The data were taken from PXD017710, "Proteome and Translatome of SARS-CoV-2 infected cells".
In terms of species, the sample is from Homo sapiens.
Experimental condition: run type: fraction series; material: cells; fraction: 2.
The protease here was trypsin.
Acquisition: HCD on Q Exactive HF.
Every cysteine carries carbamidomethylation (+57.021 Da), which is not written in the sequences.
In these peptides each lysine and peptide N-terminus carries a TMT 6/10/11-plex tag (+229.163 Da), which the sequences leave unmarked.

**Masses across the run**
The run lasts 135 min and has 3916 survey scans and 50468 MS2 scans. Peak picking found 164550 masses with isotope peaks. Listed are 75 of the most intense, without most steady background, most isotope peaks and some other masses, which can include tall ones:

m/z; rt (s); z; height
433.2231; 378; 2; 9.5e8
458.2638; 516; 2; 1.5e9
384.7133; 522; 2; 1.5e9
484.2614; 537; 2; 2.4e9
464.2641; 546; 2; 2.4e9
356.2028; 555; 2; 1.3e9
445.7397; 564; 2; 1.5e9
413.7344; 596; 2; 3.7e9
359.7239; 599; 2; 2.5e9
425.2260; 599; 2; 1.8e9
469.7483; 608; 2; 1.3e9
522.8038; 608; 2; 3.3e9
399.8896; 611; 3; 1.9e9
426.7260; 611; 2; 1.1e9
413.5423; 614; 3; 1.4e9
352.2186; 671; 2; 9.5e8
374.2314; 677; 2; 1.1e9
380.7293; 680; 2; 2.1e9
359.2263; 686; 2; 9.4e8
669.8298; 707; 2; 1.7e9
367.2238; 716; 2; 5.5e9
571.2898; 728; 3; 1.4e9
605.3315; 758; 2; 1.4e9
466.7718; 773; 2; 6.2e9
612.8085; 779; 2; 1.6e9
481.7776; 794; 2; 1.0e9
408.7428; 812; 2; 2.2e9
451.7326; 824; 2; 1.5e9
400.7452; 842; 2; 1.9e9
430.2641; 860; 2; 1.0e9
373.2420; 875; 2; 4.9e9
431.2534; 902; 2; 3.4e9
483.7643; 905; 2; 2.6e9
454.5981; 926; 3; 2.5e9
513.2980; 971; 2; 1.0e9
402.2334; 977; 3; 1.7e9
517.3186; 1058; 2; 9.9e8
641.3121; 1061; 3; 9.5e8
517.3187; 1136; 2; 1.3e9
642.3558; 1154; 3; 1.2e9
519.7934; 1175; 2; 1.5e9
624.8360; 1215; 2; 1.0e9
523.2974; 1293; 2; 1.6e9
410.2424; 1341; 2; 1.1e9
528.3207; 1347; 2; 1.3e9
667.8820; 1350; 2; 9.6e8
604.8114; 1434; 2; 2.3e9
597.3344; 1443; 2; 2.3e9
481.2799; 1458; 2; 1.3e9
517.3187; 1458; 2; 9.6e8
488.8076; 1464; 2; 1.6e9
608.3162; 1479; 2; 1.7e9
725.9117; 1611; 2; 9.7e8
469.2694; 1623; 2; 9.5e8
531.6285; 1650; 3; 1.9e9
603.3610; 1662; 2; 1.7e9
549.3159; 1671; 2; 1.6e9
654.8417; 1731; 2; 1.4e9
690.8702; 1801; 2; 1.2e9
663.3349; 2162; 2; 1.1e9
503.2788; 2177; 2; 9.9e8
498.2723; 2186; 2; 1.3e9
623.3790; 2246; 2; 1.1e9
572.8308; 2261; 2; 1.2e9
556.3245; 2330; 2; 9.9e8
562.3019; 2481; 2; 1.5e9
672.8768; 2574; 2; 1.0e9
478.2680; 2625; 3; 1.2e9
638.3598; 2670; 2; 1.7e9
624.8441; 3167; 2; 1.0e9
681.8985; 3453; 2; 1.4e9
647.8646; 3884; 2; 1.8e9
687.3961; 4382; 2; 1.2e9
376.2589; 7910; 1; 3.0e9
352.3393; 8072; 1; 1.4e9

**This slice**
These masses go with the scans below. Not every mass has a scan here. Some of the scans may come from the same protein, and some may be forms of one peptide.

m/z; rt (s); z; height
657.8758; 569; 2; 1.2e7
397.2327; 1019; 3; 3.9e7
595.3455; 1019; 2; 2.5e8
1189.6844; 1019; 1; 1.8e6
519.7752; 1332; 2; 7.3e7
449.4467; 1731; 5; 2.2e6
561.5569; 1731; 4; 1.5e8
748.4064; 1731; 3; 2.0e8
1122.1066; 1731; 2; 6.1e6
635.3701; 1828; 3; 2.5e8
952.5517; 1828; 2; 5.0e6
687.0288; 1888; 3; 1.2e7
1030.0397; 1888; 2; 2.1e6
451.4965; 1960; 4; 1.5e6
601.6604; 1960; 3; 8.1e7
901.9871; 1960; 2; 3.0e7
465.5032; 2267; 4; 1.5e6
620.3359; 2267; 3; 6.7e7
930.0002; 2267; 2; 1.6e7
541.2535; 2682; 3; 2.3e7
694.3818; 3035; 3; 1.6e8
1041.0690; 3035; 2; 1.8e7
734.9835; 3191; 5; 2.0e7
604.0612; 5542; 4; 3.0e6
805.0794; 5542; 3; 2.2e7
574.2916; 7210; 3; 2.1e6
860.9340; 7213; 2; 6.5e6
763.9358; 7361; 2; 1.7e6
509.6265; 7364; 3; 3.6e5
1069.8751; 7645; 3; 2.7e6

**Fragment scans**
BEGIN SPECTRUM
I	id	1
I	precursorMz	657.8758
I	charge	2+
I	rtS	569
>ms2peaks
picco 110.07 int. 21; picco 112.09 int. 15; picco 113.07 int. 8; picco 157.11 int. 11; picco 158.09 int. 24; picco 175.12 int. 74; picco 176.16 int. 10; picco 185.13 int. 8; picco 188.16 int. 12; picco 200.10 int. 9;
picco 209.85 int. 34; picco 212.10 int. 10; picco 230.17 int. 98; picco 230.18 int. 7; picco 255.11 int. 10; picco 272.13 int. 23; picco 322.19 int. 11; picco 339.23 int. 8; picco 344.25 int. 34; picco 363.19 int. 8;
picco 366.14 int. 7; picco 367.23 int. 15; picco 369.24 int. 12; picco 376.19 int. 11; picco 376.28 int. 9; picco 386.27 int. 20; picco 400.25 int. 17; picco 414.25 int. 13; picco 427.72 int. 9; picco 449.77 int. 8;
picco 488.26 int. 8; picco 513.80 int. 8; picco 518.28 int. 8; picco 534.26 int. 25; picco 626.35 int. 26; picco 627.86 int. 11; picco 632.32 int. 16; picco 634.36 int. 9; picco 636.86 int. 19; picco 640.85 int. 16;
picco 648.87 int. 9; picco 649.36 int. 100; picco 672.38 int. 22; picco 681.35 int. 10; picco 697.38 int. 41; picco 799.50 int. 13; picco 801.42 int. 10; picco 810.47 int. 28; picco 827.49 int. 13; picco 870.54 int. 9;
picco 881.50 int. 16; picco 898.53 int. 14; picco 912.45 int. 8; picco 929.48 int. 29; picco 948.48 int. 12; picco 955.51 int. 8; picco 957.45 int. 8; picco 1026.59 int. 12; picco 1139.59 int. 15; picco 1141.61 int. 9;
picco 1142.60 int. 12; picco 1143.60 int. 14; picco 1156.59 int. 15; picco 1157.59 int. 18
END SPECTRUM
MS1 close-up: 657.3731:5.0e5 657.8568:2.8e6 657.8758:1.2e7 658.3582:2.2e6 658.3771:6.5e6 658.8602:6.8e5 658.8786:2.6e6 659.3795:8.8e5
Peptide call: RQEAIAQNR
Est. probability: 0.99
Source protein: Pre-mRNA-processing-splicing factor 8 (PRPF8, Q6P2Q9)
Labelled peaks:
y1 175.12
y4 488.26
y6 672.38
y7 801.42
y8 929.48
b1 386.27
b5 827.49
b5++ 414.25
b6 898.53
b6++ 449.77
b7 1026.59
b7++ 513.80
y1-H2O 157.11
y1-NH3 158.09
y2-NH3 272.13
y8-NH3 912.45
b3-NH3 626.35
b4-NH3 697.38
b5-NH3 810.47
b6-NH3 881.50
a5 799.50
a6 870.54
precursor-H2O++ 648.87
precursor-NH3++ 649.36
internal-AI 185.13
internal-AQ 200.10
imm R-NH3 112.09
intact tag 230.17

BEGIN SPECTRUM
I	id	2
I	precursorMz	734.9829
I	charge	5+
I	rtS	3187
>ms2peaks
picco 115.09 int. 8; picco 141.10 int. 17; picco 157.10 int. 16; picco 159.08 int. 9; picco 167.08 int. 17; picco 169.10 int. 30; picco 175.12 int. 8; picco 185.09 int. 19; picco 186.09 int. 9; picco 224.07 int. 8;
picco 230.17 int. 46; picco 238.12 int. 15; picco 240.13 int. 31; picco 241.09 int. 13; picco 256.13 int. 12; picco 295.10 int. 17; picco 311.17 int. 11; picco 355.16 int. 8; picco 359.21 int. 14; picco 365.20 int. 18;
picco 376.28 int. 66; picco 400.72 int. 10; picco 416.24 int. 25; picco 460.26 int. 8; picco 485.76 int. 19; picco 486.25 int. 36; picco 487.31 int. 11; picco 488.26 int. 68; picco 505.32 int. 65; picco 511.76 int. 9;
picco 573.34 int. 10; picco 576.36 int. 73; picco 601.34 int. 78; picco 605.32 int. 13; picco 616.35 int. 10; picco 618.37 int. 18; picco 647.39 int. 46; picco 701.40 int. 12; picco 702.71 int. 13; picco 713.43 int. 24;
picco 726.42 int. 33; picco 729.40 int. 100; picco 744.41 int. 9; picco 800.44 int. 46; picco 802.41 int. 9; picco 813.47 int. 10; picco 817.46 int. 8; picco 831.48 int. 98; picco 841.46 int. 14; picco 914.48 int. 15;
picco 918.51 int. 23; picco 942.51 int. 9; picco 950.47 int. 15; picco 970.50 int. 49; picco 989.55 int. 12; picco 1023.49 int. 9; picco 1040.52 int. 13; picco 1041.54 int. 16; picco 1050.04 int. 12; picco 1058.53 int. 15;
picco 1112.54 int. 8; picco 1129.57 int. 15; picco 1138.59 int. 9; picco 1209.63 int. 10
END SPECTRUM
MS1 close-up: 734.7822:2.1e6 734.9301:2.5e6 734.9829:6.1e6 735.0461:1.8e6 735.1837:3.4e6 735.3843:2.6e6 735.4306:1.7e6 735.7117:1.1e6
Peptide call: EELQANGSAPAADKEEPAAAGSGAASPSAAEK picked at isotope +1
Est. probability: 0.99
Source protein: Myristoylated alanine-rich C-kinase substrate (MARCKS, P29966)
Labelled peaks:
y1 376.28
y2 505.32
y3 576.36
y4 647.39
y6 831.48
y6++ 416.24
y7 918.51
y8 989.55
b1 359.21
b2 488.26
b3 601.34
b4 729.40
b5 800.44
b6 914.48
b8 1058.53
b9 1129.57
b16++ 1050.04
y2-H2O 487.31
y6-H2O 813.47
b8-H2O 1040.52
b9-NH3 1112.54
a2 460.26
a3 573.34
a4 701.40
internal-AP-CO 141.10
internal-SP-CO 157.10
internal-SA 159.08
internal-SP-H2O 167.08
internal-AP 169.10
internal-SP 185.09
internal-AN 186.09
internal-SAP-H2O 238.12
internal-APA 240.13
internal-SAP 256.13
internal-APAA 311.17
internal-PAAD 355.16
internal-KEE 616.35
internal-PAADKE 841.46
intact tag 230.17

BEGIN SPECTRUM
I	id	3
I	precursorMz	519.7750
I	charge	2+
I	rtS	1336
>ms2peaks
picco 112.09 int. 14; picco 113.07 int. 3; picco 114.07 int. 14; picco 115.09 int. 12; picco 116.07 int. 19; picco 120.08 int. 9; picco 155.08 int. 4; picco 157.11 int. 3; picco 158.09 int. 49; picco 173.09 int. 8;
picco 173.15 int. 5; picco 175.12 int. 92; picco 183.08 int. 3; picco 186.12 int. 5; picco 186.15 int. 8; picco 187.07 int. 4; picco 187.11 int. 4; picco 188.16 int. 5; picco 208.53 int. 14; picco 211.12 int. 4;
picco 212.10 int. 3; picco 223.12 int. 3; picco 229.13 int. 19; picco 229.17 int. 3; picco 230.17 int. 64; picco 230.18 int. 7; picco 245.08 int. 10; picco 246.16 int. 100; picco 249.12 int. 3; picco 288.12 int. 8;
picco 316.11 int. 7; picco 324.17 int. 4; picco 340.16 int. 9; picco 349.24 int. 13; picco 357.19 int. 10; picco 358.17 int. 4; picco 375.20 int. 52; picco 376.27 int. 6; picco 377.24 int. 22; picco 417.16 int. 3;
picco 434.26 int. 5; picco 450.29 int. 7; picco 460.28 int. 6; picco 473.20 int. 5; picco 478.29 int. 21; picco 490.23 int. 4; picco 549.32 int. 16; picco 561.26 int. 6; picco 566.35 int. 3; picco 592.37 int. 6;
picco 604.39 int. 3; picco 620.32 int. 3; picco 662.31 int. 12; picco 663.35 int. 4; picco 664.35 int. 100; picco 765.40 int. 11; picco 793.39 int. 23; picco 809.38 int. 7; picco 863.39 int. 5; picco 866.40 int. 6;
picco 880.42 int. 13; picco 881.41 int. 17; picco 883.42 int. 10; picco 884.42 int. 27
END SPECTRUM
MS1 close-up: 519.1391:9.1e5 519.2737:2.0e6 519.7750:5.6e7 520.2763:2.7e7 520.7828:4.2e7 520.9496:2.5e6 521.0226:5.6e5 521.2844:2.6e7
Peptide call: FTADEAR
Est. probability: 0.99
Source protein: Pre-mRNA-processing-splicing factor 8 (PRPF8, Q6P2Q9)
Labelled peaks:
y1 175.12
y2 246.16
y3 375.20
y4 490.23
y5 561.26
y6 662.31
b1 377.24
b2 478.29
b3 549.32
b4 664.35
b5 793.39
y1-H2O 157.11
y1-NH3 158.09
y2-NH3 229.13
y3-H2O 357.19
y3-NH3 358.17
y4-NH3 473.20
b2-H2O 460.28
a1 349.24
a2 450.29
a5 765.40
internal-TA-H2O 155.08
internal-TA 173.09
internal-AD 187.07
internal-DE 245.08
internal-TAD 288.12
internal-ADE 316.11
internal-TADE 417.16
imm R-NH3 112.09
imm F 120.08
intact tag 230.17

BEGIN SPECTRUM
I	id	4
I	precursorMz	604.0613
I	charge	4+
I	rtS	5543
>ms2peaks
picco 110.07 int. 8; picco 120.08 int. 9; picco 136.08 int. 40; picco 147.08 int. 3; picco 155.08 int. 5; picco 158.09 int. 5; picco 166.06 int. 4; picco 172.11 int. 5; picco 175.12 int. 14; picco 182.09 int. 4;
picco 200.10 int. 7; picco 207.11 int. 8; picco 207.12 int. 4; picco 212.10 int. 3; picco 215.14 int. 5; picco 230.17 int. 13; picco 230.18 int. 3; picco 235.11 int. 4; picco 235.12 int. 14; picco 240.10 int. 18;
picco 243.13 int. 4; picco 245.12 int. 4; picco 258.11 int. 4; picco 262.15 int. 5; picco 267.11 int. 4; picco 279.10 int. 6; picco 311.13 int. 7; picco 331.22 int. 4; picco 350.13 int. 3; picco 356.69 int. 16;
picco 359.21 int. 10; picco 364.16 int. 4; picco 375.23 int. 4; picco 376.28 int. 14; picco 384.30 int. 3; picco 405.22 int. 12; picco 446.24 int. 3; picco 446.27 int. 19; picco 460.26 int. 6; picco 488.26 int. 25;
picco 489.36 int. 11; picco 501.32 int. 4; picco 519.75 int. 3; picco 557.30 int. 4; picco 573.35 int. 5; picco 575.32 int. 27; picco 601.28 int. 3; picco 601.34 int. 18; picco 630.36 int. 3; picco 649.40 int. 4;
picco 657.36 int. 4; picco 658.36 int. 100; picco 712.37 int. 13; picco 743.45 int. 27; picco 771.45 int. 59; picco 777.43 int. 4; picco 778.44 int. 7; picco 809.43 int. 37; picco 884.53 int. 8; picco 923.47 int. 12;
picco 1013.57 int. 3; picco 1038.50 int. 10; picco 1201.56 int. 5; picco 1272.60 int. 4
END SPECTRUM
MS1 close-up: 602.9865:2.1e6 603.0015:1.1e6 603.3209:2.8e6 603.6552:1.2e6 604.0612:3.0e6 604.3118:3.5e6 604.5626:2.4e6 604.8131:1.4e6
Peptide call: EELGLIEQAYDNPHEALSR
Est. probability: 0.99
Source protein: Pre-mRNA-processing-splicing factor 8 (PRPF8, Q6P2Q9)
Labelled peaks:
y1 175.12
y2 262.15
y3 375.23
y4 446.27
y5 575.32
y6 712.37
y6++ 356.69
y7 809.43
y7++ 405.22
y8 923.47
y9 1038.50
y9++ 519.75
y10 1201.56
y10++ 601.28
y11 1272.60
b1 359.21
b2 488.26
b3 601.34
b4 658.36
b5 771.45
b6 884.53
b7 1013.57
y1-NH3 158.09
y2-NH3 245.12
y5-H2O 557.30
a1 331.22
a2 460.26
a3 573.35
a4 630.36
a5 743.45
internal-QA-CO 172.11
internal-QA 200.10
internal-AY-CO 207.11
internal-PH-CO 207.12
internal-NP 212.10
internal-EL-CO 215.14
internal-AY 235.11
internal-PH 235.12
internal-EQ-H2O 240.10
internal-EL 243.13
internal-EQ 258.11
internal-HE 267.11
internal-YD 279.10
internal-AYD 350.13
internal-PHE 364.16
imm H 110.07
imm Y 136.08
intact tag 230.17

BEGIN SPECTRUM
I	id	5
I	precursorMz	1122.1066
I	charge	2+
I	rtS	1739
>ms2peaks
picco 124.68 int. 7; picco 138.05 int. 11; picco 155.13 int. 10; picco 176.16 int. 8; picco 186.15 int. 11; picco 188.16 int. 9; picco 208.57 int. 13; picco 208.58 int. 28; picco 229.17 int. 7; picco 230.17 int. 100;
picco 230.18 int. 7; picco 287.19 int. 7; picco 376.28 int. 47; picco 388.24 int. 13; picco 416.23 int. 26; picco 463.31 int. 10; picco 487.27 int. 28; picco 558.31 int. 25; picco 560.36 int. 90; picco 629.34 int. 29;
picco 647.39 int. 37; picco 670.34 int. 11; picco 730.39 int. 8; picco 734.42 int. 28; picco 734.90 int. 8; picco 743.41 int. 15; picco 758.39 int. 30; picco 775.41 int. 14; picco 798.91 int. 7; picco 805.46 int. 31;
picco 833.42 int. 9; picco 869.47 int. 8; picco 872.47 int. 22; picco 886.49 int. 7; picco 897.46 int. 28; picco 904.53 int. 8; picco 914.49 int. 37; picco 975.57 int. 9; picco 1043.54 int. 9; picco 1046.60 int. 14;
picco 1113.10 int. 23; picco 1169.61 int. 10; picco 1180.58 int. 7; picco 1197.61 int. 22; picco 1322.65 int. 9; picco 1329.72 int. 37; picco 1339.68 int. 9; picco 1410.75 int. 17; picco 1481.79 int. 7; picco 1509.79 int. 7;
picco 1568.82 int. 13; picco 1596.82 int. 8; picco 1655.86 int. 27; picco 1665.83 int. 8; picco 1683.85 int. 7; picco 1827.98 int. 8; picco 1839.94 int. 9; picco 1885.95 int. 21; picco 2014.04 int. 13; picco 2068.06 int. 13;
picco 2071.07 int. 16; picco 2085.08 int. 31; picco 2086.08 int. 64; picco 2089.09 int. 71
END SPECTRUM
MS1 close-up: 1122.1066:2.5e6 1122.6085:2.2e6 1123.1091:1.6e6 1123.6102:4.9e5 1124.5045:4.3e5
Peptide call: GEAAAERPGEAAVASSPSK
Est. probability: 0.99
Source protein: Myristoylated alanine-rich C-kinase substrate (MARCKS, P29966)
Labelled peaks:
y1 376.28
y2 463.31
y3 560.36
y4 647.39
y5 734.42
y6 805.46
y7 904.53
y8 975.57
y9 1046.60
y12 1329.72
y13++ 743.41
y17 1827.98
b1 287.19
b2 416.23
b3 487.27
b4 558.31
b5 629.34
b6 758.39
b7 914.49
b10 1197.61
b12 1339.68
b12++ 670.34
b14 1509.79
b15 1596.82
b15++ 798.91
b16 1683.85
y13-NH3++ 734.90
b7-NH3 897.46
b10-NH3 1180.58
b12-NH3 1322.65
b16-H2O 1665.83
b16-H2O++ 833.42
a2 388.24
a6 730.39
a7 886.49
a10 1169.61
a14 1481.79
a15 1568.82
a16 1655.86
precursor-H2O++ 1113.10
intact tag 230.17

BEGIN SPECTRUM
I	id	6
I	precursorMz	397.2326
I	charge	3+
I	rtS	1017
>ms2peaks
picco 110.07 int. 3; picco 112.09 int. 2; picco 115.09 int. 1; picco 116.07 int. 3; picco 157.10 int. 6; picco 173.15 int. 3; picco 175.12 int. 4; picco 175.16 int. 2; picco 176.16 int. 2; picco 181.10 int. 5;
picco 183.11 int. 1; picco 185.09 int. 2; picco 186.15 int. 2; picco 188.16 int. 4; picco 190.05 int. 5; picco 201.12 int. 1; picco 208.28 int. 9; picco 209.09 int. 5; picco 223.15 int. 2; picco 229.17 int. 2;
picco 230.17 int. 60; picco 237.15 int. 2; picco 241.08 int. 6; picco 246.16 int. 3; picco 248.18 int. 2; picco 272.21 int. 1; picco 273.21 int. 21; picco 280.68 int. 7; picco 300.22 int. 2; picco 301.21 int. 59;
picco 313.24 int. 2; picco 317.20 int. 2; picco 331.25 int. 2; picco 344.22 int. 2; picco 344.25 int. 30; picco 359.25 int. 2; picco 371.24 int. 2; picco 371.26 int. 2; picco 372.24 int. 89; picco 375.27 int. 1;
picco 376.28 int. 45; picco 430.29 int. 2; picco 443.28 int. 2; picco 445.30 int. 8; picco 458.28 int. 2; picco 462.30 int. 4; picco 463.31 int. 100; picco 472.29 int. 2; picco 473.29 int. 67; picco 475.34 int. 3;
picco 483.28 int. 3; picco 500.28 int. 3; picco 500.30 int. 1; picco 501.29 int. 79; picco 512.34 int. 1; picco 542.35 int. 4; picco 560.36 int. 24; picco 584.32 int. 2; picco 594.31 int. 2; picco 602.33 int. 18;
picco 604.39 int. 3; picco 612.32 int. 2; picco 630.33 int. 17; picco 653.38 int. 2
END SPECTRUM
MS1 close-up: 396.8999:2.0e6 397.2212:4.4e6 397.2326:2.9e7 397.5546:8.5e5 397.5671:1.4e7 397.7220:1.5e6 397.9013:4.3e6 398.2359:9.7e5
Peptide call: AAEEPSK
Est. probability: 0.99
Source protein: Myristoylated alanine-rich C-kinase substrate (MARCKS, P29966)
Labelled peaks:
y1 376.28
y2 463.31
y3 560.36
y3++ 280.68
b1 301.21
b2 372.24
b3 501.29
b4 630.33
y1-NH3 359.25
y2-H2O 445.30
y2-H2O++ 223.15
y3-H2O 542.35
b3-H2O 483.28
b4-H2O 612.32
a1 273.21
a2 344.25
a3 473.29
a4 602.33
internal-PS-CO 157.10
internal-PS 185.09
intact tag 230.17

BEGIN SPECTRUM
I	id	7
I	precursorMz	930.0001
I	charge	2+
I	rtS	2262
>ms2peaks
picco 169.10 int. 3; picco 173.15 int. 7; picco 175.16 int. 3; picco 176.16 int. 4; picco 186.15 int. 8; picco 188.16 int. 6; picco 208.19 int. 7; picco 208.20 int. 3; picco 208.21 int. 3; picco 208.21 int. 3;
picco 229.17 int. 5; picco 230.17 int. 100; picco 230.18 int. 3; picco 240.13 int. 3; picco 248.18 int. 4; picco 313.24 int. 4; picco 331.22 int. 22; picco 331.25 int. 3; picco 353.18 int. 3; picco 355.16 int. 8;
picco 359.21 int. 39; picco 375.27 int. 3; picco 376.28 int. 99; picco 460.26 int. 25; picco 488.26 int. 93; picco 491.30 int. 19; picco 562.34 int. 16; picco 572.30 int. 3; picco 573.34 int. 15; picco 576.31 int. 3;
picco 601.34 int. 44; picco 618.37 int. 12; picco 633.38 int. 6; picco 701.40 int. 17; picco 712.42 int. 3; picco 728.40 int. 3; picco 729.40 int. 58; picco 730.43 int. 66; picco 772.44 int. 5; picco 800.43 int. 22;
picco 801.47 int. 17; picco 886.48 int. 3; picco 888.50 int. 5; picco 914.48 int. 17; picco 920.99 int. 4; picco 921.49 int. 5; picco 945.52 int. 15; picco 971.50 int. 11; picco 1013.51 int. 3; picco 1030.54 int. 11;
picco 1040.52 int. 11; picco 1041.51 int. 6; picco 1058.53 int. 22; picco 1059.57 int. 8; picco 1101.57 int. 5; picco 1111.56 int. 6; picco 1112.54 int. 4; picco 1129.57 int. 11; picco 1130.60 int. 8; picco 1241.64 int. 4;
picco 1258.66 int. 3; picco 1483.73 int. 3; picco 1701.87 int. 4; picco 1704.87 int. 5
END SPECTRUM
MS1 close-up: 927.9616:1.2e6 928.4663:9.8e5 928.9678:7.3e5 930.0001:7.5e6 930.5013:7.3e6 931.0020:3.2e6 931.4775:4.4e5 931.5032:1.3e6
Peptide call: EELQANGSAPAADK
Est. probability: 0.99
Source protein: Myristoylated alanine-rich C-kinase substrate (MARCKS, P29966)
Labelled peaks:
y1 376.28
y2 491.30
y3 562.34
y4 633.38
y5 730.43
y6 801.47
y7 888.50
y8 945.52
y9 1059.57
y10 1130.60
y11 1258.66
b1 359.21
b2 488.26
b3 601.34
b4 729.40
b5 800.43
b6 914.48
b7 971.50
b8 1058.53
b9 1129.57
b13 1483.73
y5-H2O 712.42
y11-NH3 1241.64
b8-H2O 1040.52
b8-NH3 1041.51
b9-H2O 1111.56
b9-NH3 1112.54
a1 331.22
a2 460.26
a3 573.34
a4 701.40
a5 772.44
a6 886.48
a8 1030.54
a9 1101.57
precursor-H2O++ 920.99
precursor-NH3++ 921.49
internal-AP 169.10
internal-APA 240.13
internal-PAAD 355.16
intact tag 230.17

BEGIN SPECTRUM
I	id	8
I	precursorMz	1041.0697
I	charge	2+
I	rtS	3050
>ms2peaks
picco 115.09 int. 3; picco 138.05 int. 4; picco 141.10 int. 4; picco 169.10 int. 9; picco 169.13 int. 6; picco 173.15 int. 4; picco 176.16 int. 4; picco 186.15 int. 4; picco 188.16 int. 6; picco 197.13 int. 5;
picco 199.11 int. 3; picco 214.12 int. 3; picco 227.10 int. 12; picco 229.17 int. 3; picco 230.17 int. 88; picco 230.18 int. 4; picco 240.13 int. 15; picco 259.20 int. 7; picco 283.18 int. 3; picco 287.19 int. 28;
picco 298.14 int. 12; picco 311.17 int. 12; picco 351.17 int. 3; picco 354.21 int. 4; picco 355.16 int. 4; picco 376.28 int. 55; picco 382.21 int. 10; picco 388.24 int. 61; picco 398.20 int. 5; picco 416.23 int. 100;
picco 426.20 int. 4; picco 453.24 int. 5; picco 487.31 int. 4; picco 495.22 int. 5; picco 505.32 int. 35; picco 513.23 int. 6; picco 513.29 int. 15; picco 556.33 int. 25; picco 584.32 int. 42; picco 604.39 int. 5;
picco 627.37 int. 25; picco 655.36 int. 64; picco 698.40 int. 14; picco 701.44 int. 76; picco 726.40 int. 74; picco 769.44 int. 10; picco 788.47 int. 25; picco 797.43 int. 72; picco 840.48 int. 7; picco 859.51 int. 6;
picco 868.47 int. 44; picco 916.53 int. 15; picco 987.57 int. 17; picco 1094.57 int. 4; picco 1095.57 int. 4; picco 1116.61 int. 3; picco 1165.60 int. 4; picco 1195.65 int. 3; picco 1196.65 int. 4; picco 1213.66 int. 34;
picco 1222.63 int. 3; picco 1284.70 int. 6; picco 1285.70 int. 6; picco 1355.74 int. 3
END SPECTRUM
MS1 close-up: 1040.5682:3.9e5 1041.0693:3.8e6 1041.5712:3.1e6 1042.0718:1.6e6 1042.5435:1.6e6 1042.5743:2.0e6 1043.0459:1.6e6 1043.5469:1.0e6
Peptide call: GEPAAAAAPEAGASPVEK
Est. probability: 0.99
Source protein: Myristoylated alanine-rich C-kinase substrate (MARCKS, P29966)
Labelled peaks:
y1 376.28
y2 505.32
y3 604.39
y4 701.44
y5 788.47
y6 859.51
y7 916.53
y8 987.57
y9 1116.61
y10 1213.66
y11 1284.70
y12 1355.74
b1 287.19
b2 416.23
b3 513.29
b4 584.32
b5 655.36
b6 726.40
b7 797.43
b8 868.47
b10 1094.57
b11 1165.60
b12 1222.63
y2-H2O 487.31
y10-H2O 1195.65
a1 259.20
a2 388.24
a4 556.33
a5 627.37
a6 698.40
a7 769.44
a8 840.48
internal-PA-CO 141.10
internal-PA 169.10
internal-PV-CO 169.13
internal-PV 197.13
internal-EP-CO 199.11
internal-AAA 214.12
internal-EP 227.10
internal-PAA 240.13
internal-EPA 298.14
internal-PAAA 311.17
internal-PEAG 355.16
internal-PAAAA 382.21
internal-PEAGA 426.20
internal-PAAAAA 453.24
internal-PEAGAS 513.23
intact tag 230.17
b10 M+1 1095.57
y10-H2O M+1 1196.65
y11 M+1 1285.70

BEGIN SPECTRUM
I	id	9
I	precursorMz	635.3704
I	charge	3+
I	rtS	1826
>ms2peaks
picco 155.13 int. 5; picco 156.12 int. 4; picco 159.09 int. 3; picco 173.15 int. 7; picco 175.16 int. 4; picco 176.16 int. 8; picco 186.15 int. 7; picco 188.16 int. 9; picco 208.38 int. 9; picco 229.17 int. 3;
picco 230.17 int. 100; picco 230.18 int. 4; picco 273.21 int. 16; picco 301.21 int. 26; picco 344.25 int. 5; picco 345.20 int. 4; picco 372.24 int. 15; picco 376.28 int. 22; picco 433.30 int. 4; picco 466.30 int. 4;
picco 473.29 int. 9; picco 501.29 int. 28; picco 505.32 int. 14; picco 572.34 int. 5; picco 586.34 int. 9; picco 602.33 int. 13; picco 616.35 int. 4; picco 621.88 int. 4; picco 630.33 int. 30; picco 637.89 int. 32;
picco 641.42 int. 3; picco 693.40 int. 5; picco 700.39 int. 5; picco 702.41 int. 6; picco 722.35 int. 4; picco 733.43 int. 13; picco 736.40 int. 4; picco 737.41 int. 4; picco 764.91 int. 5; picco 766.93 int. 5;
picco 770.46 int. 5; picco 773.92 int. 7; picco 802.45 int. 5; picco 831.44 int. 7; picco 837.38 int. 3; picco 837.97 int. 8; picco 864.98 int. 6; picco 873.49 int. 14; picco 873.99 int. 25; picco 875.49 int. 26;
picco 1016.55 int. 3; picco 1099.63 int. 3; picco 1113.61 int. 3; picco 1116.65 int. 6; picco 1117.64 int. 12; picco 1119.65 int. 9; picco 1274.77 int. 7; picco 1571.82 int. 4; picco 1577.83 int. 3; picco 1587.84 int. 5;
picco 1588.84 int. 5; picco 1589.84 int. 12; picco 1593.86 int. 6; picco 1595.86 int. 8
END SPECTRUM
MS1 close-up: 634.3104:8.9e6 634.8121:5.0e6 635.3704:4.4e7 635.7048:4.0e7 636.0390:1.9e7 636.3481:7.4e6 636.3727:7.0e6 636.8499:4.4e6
Against scan 6, this peptide measures about 714.41 Da heavier. Recurring here: that scan's b1, b2, b3, b4 and y1. Shifted by that mass, divided by the ion's charge: that scan's y3 to 1274.77 (y7 here), y3++ to 637.89 (y7++ here).
Peptide call: AAEEPSKVEEK
Est. probability: 0.99
Source protein: Myristoylated alanine-rich C-kinase substrate (MARCKS, P29966)
Labelled peaks:
y1 376.28
y2 505.32
y4 733.43
y7 1274.77
y7++ 637.89
y8++ 702.41
y9++ 766.93
y10++ 802.45
b1 301.21
b2 372.24
b3 501.29
b4 630.33
b7++ 586.34
b9++ 700.39
b10++ 764.91
y3-H2O 616.35
y8-H2O++ 693.40
a1 273.21
a2 344.25
a3 473.29
a4 602.33
internal-PSKV 641.42
internal-PSKVE 770.46
intact tag 230.17

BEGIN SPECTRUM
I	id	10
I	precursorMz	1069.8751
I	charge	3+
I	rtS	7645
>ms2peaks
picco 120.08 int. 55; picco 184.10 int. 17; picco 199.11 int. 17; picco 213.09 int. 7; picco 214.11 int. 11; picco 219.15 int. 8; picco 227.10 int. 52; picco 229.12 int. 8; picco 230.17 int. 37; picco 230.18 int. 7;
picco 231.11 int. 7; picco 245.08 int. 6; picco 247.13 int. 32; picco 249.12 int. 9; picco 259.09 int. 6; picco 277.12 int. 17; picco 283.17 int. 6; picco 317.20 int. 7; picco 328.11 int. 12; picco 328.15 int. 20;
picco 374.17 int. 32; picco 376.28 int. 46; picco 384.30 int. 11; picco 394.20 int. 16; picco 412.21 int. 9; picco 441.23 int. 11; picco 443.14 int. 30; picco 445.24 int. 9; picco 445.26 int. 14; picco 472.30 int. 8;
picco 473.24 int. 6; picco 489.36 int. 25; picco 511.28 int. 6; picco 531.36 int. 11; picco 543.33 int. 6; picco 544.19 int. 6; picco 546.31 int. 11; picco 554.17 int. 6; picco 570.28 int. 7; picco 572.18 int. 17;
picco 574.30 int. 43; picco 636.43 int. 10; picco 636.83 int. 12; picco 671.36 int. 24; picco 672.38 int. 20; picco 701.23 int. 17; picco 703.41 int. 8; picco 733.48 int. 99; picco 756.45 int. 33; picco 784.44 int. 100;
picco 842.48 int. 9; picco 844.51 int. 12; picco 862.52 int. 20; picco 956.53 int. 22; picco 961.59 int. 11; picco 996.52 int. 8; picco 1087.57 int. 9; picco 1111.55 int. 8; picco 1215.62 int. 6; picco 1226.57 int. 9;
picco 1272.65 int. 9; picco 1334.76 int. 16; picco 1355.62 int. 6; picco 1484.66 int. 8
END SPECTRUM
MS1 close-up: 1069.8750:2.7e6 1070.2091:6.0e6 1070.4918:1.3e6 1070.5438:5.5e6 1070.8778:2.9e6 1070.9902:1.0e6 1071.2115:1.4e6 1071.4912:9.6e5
Peptide call: SQEPLPDDDEEFELPEFVEPFLK
Est. probability: 0.99
Source protein: Pre-mRNA-processing-splicing factor 8 (PRPF8, Q6P2Q9)
Labelled peaks:
y1 376.28
y2 489.36
y3 636.43
y4 733.48
y5 862.52
y6 961.59
y9 1334.76
b1 317.20
b2 445.26
b3 574.30
b4 671.36
b5 784.44
b7 996.52
b8 1111.55
b9 1226.57
b10 1355.62
b11 1484.66
y5-H2O 844.51
y6-H2O++ 472.30
a3 546.31
a5 756.45
internal-EP-CO 199.11
internal-PD 213.09
internal-EP 227.10
internal-VE 229.12
internal-DE 245.08
internal-EF-CO 249.12
internal-EE 259.09
internal-EF 277.12
internal-PDD 328.11
internal-PEF 374.17
internal-PDDD 443.14
internal-PEFV 473.24
internal-PDDDE 572.18
internal-PDDDEE 701.23
imm F 120.08
intact tag 230.17

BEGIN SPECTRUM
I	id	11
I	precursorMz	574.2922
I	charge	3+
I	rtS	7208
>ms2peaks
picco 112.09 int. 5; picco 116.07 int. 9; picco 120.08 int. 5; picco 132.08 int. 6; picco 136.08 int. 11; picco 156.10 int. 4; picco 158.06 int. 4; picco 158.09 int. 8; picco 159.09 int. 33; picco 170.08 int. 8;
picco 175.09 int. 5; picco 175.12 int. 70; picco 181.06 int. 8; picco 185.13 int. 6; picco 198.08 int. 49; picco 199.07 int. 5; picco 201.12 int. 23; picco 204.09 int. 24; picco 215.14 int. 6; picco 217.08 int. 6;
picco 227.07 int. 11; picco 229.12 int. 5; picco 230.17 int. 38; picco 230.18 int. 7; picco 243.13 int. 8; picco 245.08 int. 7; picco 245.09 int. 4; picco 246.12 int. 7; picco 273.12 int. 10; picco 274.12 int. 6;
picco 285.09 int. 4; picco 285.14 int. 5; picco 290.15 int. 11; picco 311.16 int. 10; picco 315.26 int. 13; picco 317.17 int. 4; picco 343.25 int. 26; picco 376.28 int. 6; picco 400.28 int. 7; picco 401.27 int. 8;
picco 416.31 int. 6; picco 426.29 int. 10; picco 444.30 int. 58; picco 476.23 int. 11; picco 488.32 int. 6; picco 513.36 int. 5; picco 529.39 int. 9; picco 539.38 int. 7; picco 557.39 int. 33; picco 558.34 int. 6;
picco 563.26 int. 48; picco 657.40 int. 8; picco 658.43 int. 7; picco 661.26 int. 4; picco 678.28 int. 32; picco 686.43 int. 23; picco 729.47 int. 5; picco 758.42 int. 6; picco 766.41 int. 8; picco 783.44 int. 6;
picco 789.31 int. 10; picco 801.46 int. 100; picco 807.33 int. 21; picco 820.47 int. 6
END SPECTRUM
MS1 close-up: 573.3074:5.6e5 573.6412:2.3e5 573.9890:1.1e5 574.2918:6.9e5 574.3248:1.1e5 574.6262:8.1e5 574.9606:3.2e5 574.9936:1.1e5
Peptide call: LTLEDLEDSWDR
Est. probability: 0.99
Source protein: Pre-mRNA-processing-splicing factor 8 (PRPF8, Q6P2Q9)
Labelled peaks:
y1 175.12
y2 290.15
y3 476.23
y4 563.26
y5 678.28
y6 807.33
b1 343.25
b2 444.30
b3 557.39
b4 686.43
b5 801.46
y1-NH3 158.09
y2-NH3 273.12
y5-NH3 661.26
y6-H2O 789.31
b2-H2O 426.29
b3-H2O 539.38
b5-H2O 783.44
a1 315.26
a2 416.31
a3 529.39
a4 658.43
internal-DL-CO 201.12
internal-TL 215.14
internal-ED-CO 217.08
internal-ED-H2O 227.07
internal-DL 229.12
internal-LE 243.13
internal-ED 245.08
internal-SW-CO 246.12
internal-SW 274.12
imm R-NH3 112.09
imm W 159.09
intact tag 230.17

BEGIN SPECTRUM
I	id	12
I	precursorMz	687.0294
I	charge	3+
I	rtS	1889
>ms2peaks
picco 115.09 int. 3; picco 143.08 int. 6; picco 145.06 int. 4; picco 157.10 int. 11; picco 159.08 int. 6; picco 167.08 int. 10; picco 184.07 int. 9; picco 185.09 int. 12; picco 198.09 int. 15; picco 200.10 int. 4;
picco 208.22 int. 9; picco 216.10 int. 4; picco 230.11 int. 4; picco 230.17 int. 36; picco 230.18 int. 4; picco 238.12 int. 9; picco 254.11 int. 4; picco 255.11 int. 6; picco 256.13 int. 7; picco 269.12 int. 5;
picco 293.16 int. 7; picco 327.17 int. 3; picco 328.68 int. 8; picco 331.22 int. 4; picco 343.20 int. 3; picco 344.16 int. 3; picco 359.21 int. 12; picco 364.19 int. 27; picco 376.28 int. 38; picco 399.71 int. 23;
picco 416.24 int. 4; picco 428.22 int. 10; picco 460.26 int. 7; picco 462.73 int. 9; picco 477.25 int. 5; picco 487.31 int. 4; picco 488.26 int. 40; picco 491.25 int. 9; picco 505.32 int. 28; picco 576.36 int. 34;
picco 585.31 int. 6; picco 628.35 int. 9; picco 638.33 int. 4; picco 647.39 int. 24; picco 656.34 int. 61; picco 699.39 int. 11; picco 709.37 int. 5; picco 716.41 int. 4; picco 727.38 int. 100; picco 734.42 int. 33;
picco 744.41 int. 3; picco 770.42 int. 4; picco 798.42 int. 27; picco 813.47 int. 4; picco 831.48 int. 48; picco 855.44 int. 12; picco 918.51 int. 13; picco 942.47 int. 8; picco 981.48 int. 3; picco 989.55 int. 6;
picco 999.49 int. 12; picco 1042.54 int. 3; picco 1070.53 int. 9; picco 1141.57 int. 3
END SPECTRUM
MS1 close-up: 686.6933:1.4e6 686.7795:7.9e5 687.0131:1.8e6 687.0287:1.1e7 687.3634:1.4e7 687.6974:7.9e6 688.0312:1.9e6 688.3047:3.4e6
Peptide call: EEPAAAGSGAASPSAAEK
Est. probability: 0.99
Source protein: Myristoylated alanine-rich C-kinase substrate (MARCKS, P29966)
Labelled peaks:
y1 376.28
y2 505.32
y3 576.36
y4 647.39
y5 734.42
y6 831.48
y6++ 416.24
y7 918.51
y8 989.55
b1 359.21
b2 488.26
b3 585.31
b4 656.34
b5 727.38
b6 798.42
b7 855.44
b8 942.47
b9 999.49
b10 1070.53
b11 1141.57
y2-H2O 487.31
y5-H2O 716.41
y6-H2O 813.47
b4-H2O 638.33
b5-H2O 709.37
b9-H2O 981.48
a1 331.22
a2 460.26
a4 628.35
a5 699.39
a6 770.42
a10 1042.54
internal-AA-CO 115.09
internal-AA 143.08
internal-GS 145.06
internal-SP-CO 157.10
internal-AS 159.08
internal-SP-H2O 167.08
internal-SP 185.09
internal-AGS-H2O 198.09
internal-AAG 200.10
internal-AGS 216.10
internal-AAS 230.11
internal-ASP-H2O 238.12
internal-ASP 256.13
internal-AASP 327.17
intact tag 230.17

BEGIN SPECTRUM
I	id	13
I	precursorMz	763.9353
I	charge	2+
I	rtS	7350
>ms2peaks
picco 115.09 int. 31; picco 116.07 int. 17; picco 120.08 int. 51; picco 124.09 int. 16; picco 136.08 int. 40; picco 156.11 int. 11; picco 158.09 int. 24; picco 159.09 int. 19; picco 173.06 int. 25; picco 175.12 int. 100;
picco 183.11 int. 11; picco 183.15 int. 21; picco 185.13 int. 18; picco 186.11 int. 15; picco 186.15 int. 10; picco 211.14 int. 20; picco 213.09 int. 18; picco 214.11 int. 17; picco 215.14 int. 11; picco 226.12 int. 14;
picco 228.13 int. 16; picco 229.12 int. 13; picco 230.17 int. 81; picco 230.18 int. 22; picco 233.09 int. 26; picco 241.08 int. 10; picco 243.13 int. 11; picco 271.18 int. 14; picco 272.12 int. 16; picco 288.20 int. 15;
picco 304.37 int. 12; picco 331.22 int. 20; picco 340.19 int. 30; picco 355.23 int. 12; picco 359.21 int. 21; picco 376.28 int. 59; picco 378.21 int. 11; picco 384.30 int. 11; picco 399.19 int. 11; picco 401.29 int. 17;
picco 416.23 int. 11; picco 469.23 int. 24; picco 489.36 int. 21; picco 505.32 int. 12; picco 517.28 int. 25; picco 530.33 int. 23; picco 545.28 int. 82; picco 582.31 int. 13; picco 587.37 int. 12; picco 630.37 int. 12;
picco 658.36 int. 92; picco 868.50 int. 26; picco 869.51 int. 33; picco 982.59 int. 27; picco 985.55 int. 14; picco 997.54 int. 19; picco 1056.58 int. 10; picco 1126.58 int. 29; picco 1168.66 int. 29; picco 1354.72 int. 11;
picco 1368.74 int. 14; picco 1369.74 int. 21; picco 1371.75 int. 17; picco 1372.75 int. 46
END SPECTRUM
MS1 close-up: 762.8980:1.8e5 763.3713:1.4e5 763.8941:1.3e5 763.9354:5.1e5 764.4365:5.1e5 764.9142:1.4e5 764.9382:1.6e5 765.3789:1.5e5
Peptide call: EGELPLEELLR
Est. probability: 0.99
Source protein: Helicase SRCAP (SRCAP, Q6ZRS2)
Labelled peaks:
y1 175.12
y2 288.20
y3 401.29
y4 530.33
y7 869.51
y8 982.59
y10 1168.66
b1 359.21
b2 416.23
b3 545.28
b4 658.36
b6 868.50
b7 997.54
b8 1126.58
y1-NH3 158.09
y2-NH3 271.18
a1 331.22
a3 517.28
a4 630.37
internal-ELP 340.19
internal-PLEE 469.23
internal-PLEEL 582.31
intact tag 230.17

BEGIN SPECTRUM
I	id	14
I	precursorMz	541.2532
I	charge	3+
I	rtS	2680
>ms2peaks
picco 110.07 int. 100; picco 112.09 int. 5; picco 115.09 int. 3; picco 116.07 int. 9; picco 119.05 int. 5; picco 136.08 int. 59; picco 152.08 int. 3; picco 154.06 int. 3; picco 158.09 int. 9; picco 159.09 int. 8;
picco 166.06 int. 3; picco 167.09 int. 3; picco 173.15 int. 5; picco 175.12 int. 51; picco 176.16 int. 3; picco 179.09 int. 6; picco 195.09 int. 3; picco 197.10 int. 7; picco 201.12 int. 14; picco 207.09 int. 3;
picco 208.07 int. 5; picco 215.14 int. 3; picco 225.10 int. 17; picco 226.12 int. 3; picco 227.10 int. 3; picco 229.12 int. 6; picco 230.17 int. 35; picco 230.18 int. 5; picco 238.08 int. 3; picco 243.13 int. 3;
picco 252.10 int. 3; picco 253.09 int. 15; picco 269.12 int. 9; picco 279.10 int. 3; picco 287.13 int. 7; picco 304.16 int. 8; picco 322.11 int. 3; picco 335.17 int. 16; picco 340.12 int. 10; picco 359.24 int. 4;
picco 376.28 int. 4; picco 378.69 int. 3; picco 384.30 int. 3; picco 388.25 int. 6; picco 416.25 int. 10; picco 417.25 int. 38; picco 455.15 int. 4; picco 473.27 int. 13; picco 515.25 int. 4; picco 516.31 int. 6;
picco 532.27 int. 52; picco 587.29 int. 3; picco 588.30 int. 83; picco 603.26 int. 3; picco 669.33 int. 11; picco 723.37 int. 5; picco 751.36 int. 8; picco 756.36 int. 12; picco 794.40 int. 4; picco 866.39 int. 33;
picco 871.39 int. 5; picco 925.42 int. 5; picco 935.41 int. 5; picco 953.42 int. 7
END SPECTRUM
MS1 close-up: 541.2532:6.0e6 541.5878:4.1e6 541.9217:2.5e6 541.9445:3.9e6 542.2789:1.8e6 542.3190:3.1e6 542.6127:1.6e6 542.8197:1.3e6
Peptide call: WGDYDSHDIER
Est. probability: 0.99
Source protein: Pre-mRNA-processing-splicing factor 8 (PRPF8, Q6P2Q9)
Labelled peaks:
y1 175.12
y2 304.16
y3 417.25
y4 532.27
y5 669.33
y5++ 335.17
y6 756.36
y6++ 378.69
y7 871.39
b1 416.25
b2 473.27
b3 588.30
b4 751.36
b5 866.39
b6 953.42
b8++ 603.26
y1-NH3 158.09
y2-NH3 287.13
y4-NH3 515.25
b6-H2O 935.41
a1 388.25
a4 723.37
a6 925.42
internal-SH-CO 197.10
internal-DI-CO 201.12
internal-SH-H2O 207.09
internal-IE-CO 215.14
internal-SH 225.10
internal-DI 229.12
internal-IE 243.13
internal-HD 253.09
internal-DY 279.10
internal-DSH-H2O 322.11
internal-DSH 340.12
internal-DSHD 455.15
imm H 110.07
imm R-NH3 112.09
imm Y 136.08
imm W 159.09
intact tag 230.17

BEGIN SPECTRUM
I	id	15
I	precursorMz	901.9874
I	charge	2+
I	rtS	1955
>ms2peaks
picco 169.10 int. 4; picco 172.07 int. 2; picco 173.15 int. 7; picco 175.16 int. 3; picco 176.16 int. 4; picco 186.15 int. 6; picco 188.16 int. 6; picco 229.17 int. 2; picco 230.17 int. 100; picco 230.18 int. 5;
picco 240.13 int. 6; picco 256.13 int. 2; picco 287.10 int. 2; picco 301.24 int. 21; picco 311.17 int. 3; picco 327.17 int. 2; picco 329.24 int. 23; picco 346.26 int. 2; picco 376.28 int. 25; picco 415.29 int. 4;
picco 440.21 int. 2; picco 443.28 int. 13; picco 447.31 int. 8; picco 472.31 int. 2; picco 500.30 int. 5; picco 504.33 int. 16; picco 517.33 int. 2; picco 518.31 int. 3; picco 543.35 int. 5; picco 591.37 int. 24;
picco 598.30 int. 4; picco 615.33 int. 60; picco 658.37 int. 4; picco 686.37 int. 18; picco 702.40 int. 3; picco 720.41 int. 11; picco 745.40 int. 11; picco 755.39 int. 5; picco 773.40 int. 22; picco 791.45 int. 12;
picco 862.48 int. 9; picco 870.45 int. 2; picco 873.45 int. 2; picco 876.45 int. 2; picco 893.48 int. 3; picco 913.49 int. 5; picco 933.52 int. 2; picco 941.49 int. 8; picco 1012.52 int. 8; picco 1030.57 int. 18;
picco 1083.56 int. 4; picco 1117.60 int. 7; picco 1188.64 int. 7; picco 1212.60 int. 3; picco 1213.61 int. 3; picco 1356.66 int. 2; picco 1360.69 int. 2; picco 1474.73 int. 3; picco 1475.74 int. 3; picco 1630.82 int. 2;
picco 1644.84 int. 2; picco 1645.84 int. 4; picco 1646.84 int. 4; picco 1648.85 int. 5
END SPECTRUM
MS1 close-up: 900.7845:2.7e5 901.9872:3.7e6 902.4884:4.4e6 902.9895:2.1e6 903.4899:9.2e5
Peptide call: VNGDASPAAAESGAK
Est. probability: 0.99
Source protein: Myristoylated alanine-rich C-kinase substrate (MARCKS, P29966)
Labelled peaks:
y1 376.28
y2 447.31
y3 504.33
y4 591.37
y5 720.41
y6 791.45
y7 862.48
y8 933.52
y9 1030.57
y10 1117.60
y11 1188.64
y13 1360.69
y14 1474.73
b1 329.24
b2 443.28
b3 500.30
b4 615.33
b5 686.37
b6 773.40
b7 870.45
b8 941.49
b9 1012.52
b10 1083.56
b11 1212.60
b13 1356.66
y5-H2O 702.40
b4-NH3 598.30
b6-H2O 755.39
a1 301.24
a2 415.29
a3 472.31
a5 658.37
a6 745.40
a8 913.49
precursor-NH3++ 893.48
internal-PA 169.10
internal-NG 172.07
internal-PAA 240.13
internal-ASP 256.13
internal-NGD 287.10
internal-PAAA 311.17
internal-ASPA 327.17
internal-PAAAE 440.21
intact tag 230.17
b11 M+1 1213.61
y14 M+1 1475.74

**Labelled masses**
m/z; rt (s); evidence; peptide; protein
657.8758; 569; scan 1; RQEAIAQNR; PRPF8
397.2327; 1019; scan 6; AAEEPSK; MARCKS
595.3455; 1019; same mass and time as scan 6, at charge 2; AAEEPSK; MARCKS
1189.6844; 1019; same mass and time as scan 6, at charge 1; AAEEPSK; MARCKS
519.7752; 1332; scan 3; FTADEAR; PRPF8
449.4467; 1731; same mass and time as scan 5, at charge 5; GEAAAERPGEAAVASSPSK; MARCKS
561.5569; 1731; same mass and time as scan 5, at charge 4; GEAAAERPGEAAVASSPSK; MARCKS
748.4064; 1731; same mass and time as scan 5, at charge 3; GEAAAERPGEAAVASSPSK; MARCKS
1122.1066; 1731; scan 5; GEAAAERPGEAAVASSPSK; MARCKS
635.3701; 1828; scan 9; AAEEPSKVEEK; MARCKS
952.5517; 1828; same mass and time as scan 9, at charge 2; AAEEPSKVEEK; MARCKS
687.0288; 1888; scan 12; EEPAAAGSGAASPSAAEK; MARCKS
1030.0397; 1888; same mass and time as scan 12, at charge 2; EEPAAAGSGAASPSAAEK; MARCKS
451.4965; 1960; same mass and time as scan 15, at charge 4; VNGDASPAAAESGAK; MARCKS
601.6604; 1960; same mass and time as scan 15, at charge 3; VNGDASPAAAESGAK; MARCKS
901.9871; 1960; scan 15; VNGDASPAAAESGAK; MARCKS
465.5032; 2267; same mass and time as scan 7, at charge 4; EELQANGSAPAADK; MARCKS
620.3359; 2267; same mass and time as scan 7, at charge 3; EELQANGSAPAADK; MARCKS
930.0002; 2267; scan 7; EELQANGSAPAADK; MARCKS
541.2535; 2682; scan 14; WGDYDSHDIER; PRPF8
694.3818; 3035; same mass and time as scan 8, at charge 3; GEPAAAAAPEAGASPVEK; MARCKS
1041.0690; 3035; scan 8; GEPAAAAAPEAGASPVEK; MARCKS
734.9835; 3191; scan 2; EELQANGSAPAADKEEPAAAGSGAASPSAAEK picked at isotope +1; MARCKS
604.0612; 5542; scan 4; EELGLIEQAYDNPHEALSR; PRPF8
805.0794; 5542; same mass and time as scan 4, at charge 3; EELGLIEQAYDNPHEALSR; PRPF8
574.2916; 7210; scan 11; LTLEDLEDSWDR; PRPF8
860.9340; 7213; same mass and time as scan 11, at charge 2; LTLEDLEDSWDR; PRPF8
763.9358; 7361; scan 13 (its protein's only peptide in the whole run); EGELPLEELLR; SRCAP (rests on one peptide)
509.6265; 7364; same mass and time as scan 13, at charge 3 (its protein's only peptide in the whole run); EGELPLEELLR; SRCAP (rests on one peptide)
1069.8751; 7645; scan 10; SQEPLPDDDEEFELPEFVEPFLK; PRPF8

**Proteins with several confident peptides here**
- Scans 1, 3, 4, 10, 11 and 14: 6 peptides of Pre-mRNA-processing-splicing factor 8 (PRPF8, Q6P2Q9). These scans cover residues 367-389, 862-880, 1101-1107, 1393-1401, 1403-1414 and 1668-1678 of its 2335 residues.
- Scans 2, 5, 6, 7, 8, 9, 12 and 15: 8 peptides of Myristoylated alanine-rich C-kinase substrate (MARCKS, P29966). These scans cover residues 12-30, 41-105 and 257-267 of its 332 residues.